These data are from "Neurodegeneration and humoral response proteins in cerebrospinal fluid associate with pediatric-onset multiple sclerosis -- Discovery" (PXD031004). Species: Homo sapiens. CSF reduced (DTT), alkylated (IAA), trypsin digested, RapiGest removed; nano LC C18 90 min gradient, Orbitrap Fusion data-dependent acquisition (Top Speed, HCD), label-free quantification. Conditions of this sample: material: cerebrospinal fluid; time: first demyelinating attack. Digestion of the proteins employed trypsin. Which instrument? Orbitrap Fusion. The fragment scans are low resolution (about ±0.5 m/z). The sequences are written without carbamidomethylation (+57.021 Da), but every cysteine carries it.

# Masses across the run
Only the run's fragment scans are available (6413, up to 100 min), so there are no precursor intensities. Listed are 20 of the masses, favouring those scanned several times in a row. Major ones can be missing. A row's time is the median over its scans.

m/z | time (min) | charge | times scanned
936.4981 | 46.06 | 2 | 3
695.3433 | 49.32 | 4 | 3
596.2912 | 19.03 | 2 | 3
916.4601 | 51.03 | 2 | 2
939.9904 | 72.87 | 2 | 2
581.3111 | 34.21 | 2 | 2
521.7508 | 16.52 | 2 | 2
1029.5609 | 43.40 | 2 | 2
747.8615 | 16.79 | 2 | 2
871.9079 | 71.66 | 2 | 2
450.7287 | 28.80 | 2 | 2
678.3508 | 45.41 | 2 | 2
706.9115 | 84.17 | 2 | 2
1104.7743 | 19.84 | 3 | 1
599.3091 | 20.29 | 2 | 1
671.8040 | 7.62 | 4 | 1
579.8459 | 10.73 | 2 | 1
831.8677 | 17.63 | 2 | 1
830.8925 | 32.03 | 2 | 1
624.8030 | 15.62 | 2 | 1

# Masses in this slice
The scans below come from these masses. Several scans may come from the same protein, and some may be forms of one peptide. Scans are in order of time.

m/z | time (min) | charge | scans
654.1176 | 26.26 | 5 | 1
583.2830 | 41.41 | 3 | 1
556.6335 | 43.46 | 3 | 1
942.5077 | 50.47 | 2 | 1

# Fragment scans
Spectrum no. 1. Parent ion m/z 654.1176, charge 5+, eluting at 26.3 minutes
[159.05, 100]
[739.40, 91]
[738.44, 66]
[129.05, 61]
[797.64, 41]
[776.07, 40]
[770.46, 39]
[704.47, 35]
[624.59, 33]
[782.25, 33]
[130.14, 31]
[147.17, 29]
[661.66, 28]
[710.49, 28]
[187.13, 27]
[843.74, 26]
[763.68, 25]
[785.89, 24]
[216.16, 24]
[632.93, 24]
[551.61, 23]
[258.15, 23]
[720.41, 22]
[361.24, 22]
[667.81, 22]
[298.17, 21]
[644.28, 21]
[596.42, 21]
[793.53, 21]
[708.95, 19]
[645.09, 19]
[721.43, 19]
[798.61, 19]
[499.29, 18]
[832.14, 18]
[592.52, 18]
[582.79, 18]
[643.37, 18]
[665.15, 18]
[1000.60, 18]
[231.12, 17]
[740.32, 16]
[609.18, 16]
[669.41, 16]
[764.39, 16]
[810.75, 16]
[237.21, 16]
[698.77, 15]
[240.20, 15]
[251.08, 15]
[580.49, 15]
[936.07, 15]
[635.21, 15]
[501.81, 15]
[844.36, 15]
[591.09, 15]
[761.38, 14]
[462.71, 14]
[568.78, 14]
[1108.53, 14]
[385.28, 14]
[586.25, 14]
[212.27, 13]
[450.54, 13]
Peak assignments:
129.05  y1-H2O
147.17  y1
159.05  imm. W
251.08  b2
258.15  y2-H2O
361.24  b3-H2O
462.71  b7^2
551.61  y9^2
609.18  b5
624.59  y17^3
635.21  y5
643.37  y11^2
710.49  y19^3 or a6
720.41  b6-H2O
738.44  b6
739.40  y20^3
843.74  y15^2
936.07  y17^2
1000.60  y18^2
1108.53  y20^2
Proposed peptide: HIQETEWQSQEGKTGLEAISNHKETEEK (99%)
Source protein: SPARC-like protein 1 (SPARCL1, Q14515)

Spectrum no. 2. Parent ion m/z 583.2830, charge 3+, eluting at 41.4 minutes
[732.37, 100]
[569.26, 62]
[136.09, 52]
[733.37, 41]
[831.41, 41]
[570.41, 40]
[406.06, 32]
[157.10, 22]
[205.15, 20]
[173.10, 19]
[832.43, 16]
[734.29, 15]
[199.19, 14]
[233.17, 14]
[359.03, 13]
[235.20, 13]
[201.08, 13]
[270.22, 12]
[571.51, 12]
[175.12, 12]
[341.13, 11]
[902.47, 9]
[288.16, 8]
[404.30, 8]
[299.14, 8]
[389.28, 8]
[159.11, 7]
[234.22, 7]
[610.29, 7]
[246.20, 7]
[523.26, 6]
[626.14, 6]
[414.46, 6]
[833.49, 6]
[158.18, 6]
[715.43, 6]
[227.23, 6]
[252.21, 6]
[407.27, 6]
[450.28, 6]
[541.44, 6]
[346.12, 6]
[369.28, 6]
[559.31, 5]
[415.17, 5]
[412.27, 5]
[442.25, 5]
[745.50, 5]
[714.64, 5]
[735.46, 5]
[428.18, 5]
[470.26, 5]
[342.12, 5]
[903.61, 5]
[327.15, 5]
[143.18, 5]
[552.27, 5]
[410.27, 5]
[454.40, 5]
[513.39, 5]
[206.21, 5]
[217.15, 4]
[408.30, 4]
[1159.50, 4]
Peak assignments:
136.09  imm. Y
157.10  y1-H2O
173.10  a2
175.12  y1
201.08  b2
246.20  y2
270.22  b3-H2O
288.16  b3
369.28  b4-H2O
406.06  y3
450.28  b10-H2O^2
470.26  b5-H2O
552.27  y4-NH3
559.31  b6
569.26  y4
732.37  y5
733.37  y5 13C
745.50  b8
831.41  y6
832.43  y6 13C
902.47  y7
903.61  y7 13C
Proposed peptide: LSSVTAADTAVYYCAR (99%)
Source protein: Immunoglobulin heavy variable 4-34 (IGHV4-34, P06331) (or a close relative)

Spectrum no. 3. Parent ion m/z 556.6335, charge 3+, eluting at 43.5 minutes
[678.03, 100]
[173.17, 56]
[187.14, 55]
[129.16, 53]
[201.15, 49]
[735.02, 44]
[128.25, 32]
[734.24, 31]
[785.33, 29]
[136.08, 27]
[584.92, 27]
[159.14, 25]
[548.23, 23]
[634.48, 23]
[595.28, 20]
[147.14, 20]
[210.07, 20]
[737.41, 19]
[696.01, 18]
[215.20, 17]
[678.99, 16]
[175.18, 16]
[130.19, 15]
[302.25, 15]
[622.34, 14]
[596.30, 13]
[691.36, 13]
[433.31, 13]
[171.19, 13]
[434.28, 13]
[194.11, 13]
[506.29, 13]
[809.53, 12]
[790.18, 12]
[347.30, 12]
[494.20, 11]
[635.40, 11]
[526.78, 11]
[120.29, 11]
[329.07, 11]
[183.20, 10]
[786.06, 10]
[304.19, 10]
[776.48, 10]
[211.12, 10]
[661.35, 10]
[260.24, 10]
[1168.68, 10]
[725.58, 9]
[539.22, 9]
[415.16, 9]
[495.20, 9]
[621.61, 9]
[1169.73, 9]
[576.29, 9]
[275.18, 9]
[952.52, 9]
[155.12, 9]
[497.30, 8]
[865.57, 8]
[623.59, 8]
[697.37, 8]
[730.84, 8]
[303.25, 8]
Peak assignments:
120.29  imm. F
129.16  y1-H2O
147.14  y1
173.17  a2
183.20  b2-H2O
201.15  b2
260.24  y2
347.30  y3
433.31  y7^2
494.20  y4
584.92  y10^2
622.34  y5
634.48  y11^2
661.35  b12^2
678.03  y12^2
696.01  b13-H2O^2
734.24  y13^2
737.41  y6
785.33  y14^2 or b8-H2O
865.57  y7
952.52  y8
1168.68  y10
Proposed peptide: VTISVDTSKN[+0.9840]QFSLK (70%); alternatively VTISVDTSKNQ[+0.9840]FSLK (30%)
The doubt is over which residue is modified.
Source protein: Immunoglobulin heavy variable 4-34 (IGHV4-34, P06331) (or a close relative)

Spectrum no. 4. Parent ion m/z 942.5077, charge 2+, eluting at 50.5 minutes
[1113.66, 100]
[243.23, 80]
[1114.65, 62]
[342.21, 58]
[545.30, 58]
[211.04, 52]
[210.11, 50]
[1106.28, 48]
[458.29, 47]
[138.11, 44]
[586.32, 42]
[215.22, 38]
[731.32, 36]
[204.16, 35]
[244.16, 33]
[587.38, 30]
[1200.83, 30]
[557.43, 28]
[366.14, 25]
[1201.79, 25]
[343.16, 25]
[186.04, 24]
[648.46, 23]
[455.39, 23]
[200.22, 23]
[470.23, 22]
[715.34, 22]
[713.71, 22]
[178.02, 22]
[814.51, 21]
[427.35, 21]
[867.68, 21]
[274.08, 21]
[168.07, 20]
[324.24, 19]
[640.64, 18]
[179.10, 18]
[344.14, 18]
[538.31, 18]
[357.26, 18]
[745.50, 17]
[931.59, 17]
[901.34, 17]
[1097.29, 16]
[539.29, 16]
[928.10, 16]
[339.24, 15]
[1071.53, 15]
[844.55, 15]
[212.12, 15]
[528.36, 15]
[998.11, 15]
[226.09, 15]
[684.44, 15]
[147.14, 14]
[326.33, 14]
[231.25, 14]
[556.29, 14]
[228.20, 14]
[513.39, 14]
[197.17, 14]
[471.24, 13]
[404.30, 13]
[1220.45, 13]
Peak assignments: no ion series assigned
Proposed peptide: no reliable match

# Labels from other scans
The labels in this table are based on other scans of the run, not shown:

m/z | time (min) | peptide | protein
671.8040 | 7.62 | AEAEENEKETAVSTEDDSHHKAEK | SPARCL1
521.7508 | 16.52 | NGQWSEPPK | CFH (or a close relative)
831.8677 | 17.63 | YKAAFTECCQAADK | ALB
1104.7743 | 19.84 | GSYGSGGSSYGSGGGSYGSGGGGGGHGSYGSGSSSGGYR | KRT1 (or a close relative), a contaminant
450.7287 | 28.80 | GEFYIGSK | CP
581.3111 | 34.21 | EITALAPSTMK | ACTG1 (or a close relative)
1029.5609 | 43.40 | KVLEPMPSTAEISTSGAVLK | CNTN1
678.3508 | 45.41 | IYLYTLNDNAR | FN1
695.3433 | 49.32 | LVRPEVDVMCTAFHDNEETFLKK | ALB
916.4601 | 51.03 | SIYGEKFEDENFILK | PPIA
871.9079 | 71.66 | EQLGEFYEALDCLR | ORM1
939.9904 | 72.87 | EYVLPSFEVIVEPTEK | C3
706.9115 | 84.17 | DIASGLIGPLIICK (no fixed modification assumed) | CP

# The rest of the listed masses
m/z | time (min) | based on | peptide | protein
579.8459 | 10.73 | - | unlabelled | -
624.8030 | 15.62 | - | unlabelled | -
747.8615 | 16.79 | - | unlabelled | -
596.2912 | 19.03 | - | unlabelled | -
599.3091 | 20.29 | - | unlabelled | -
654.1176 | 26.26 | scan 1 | HIQETEWQSQEGKTGLEAISNHKETEEK | SPARCL1
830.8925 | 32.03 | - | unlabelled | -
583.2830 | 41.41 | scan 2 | LSSVTAADTAVYYCAR | IGHV4-34 (or a close relative)
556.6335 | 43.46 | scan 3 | VTISVDTSKN[+0.9840]QFSLK (site uncertain) | IGHV4-34 (or a close relative)
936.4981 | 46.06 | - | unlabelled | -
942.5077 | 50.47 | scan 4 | unlabelled | -

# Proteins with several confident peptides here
- Scans 2 and 3: 2 peptides of Immunoglobulin heavy variable 4-34 (IGHV4-34, P06331). These scans cover residues 93-123 of its 123 residues. Each could also come from a close relative.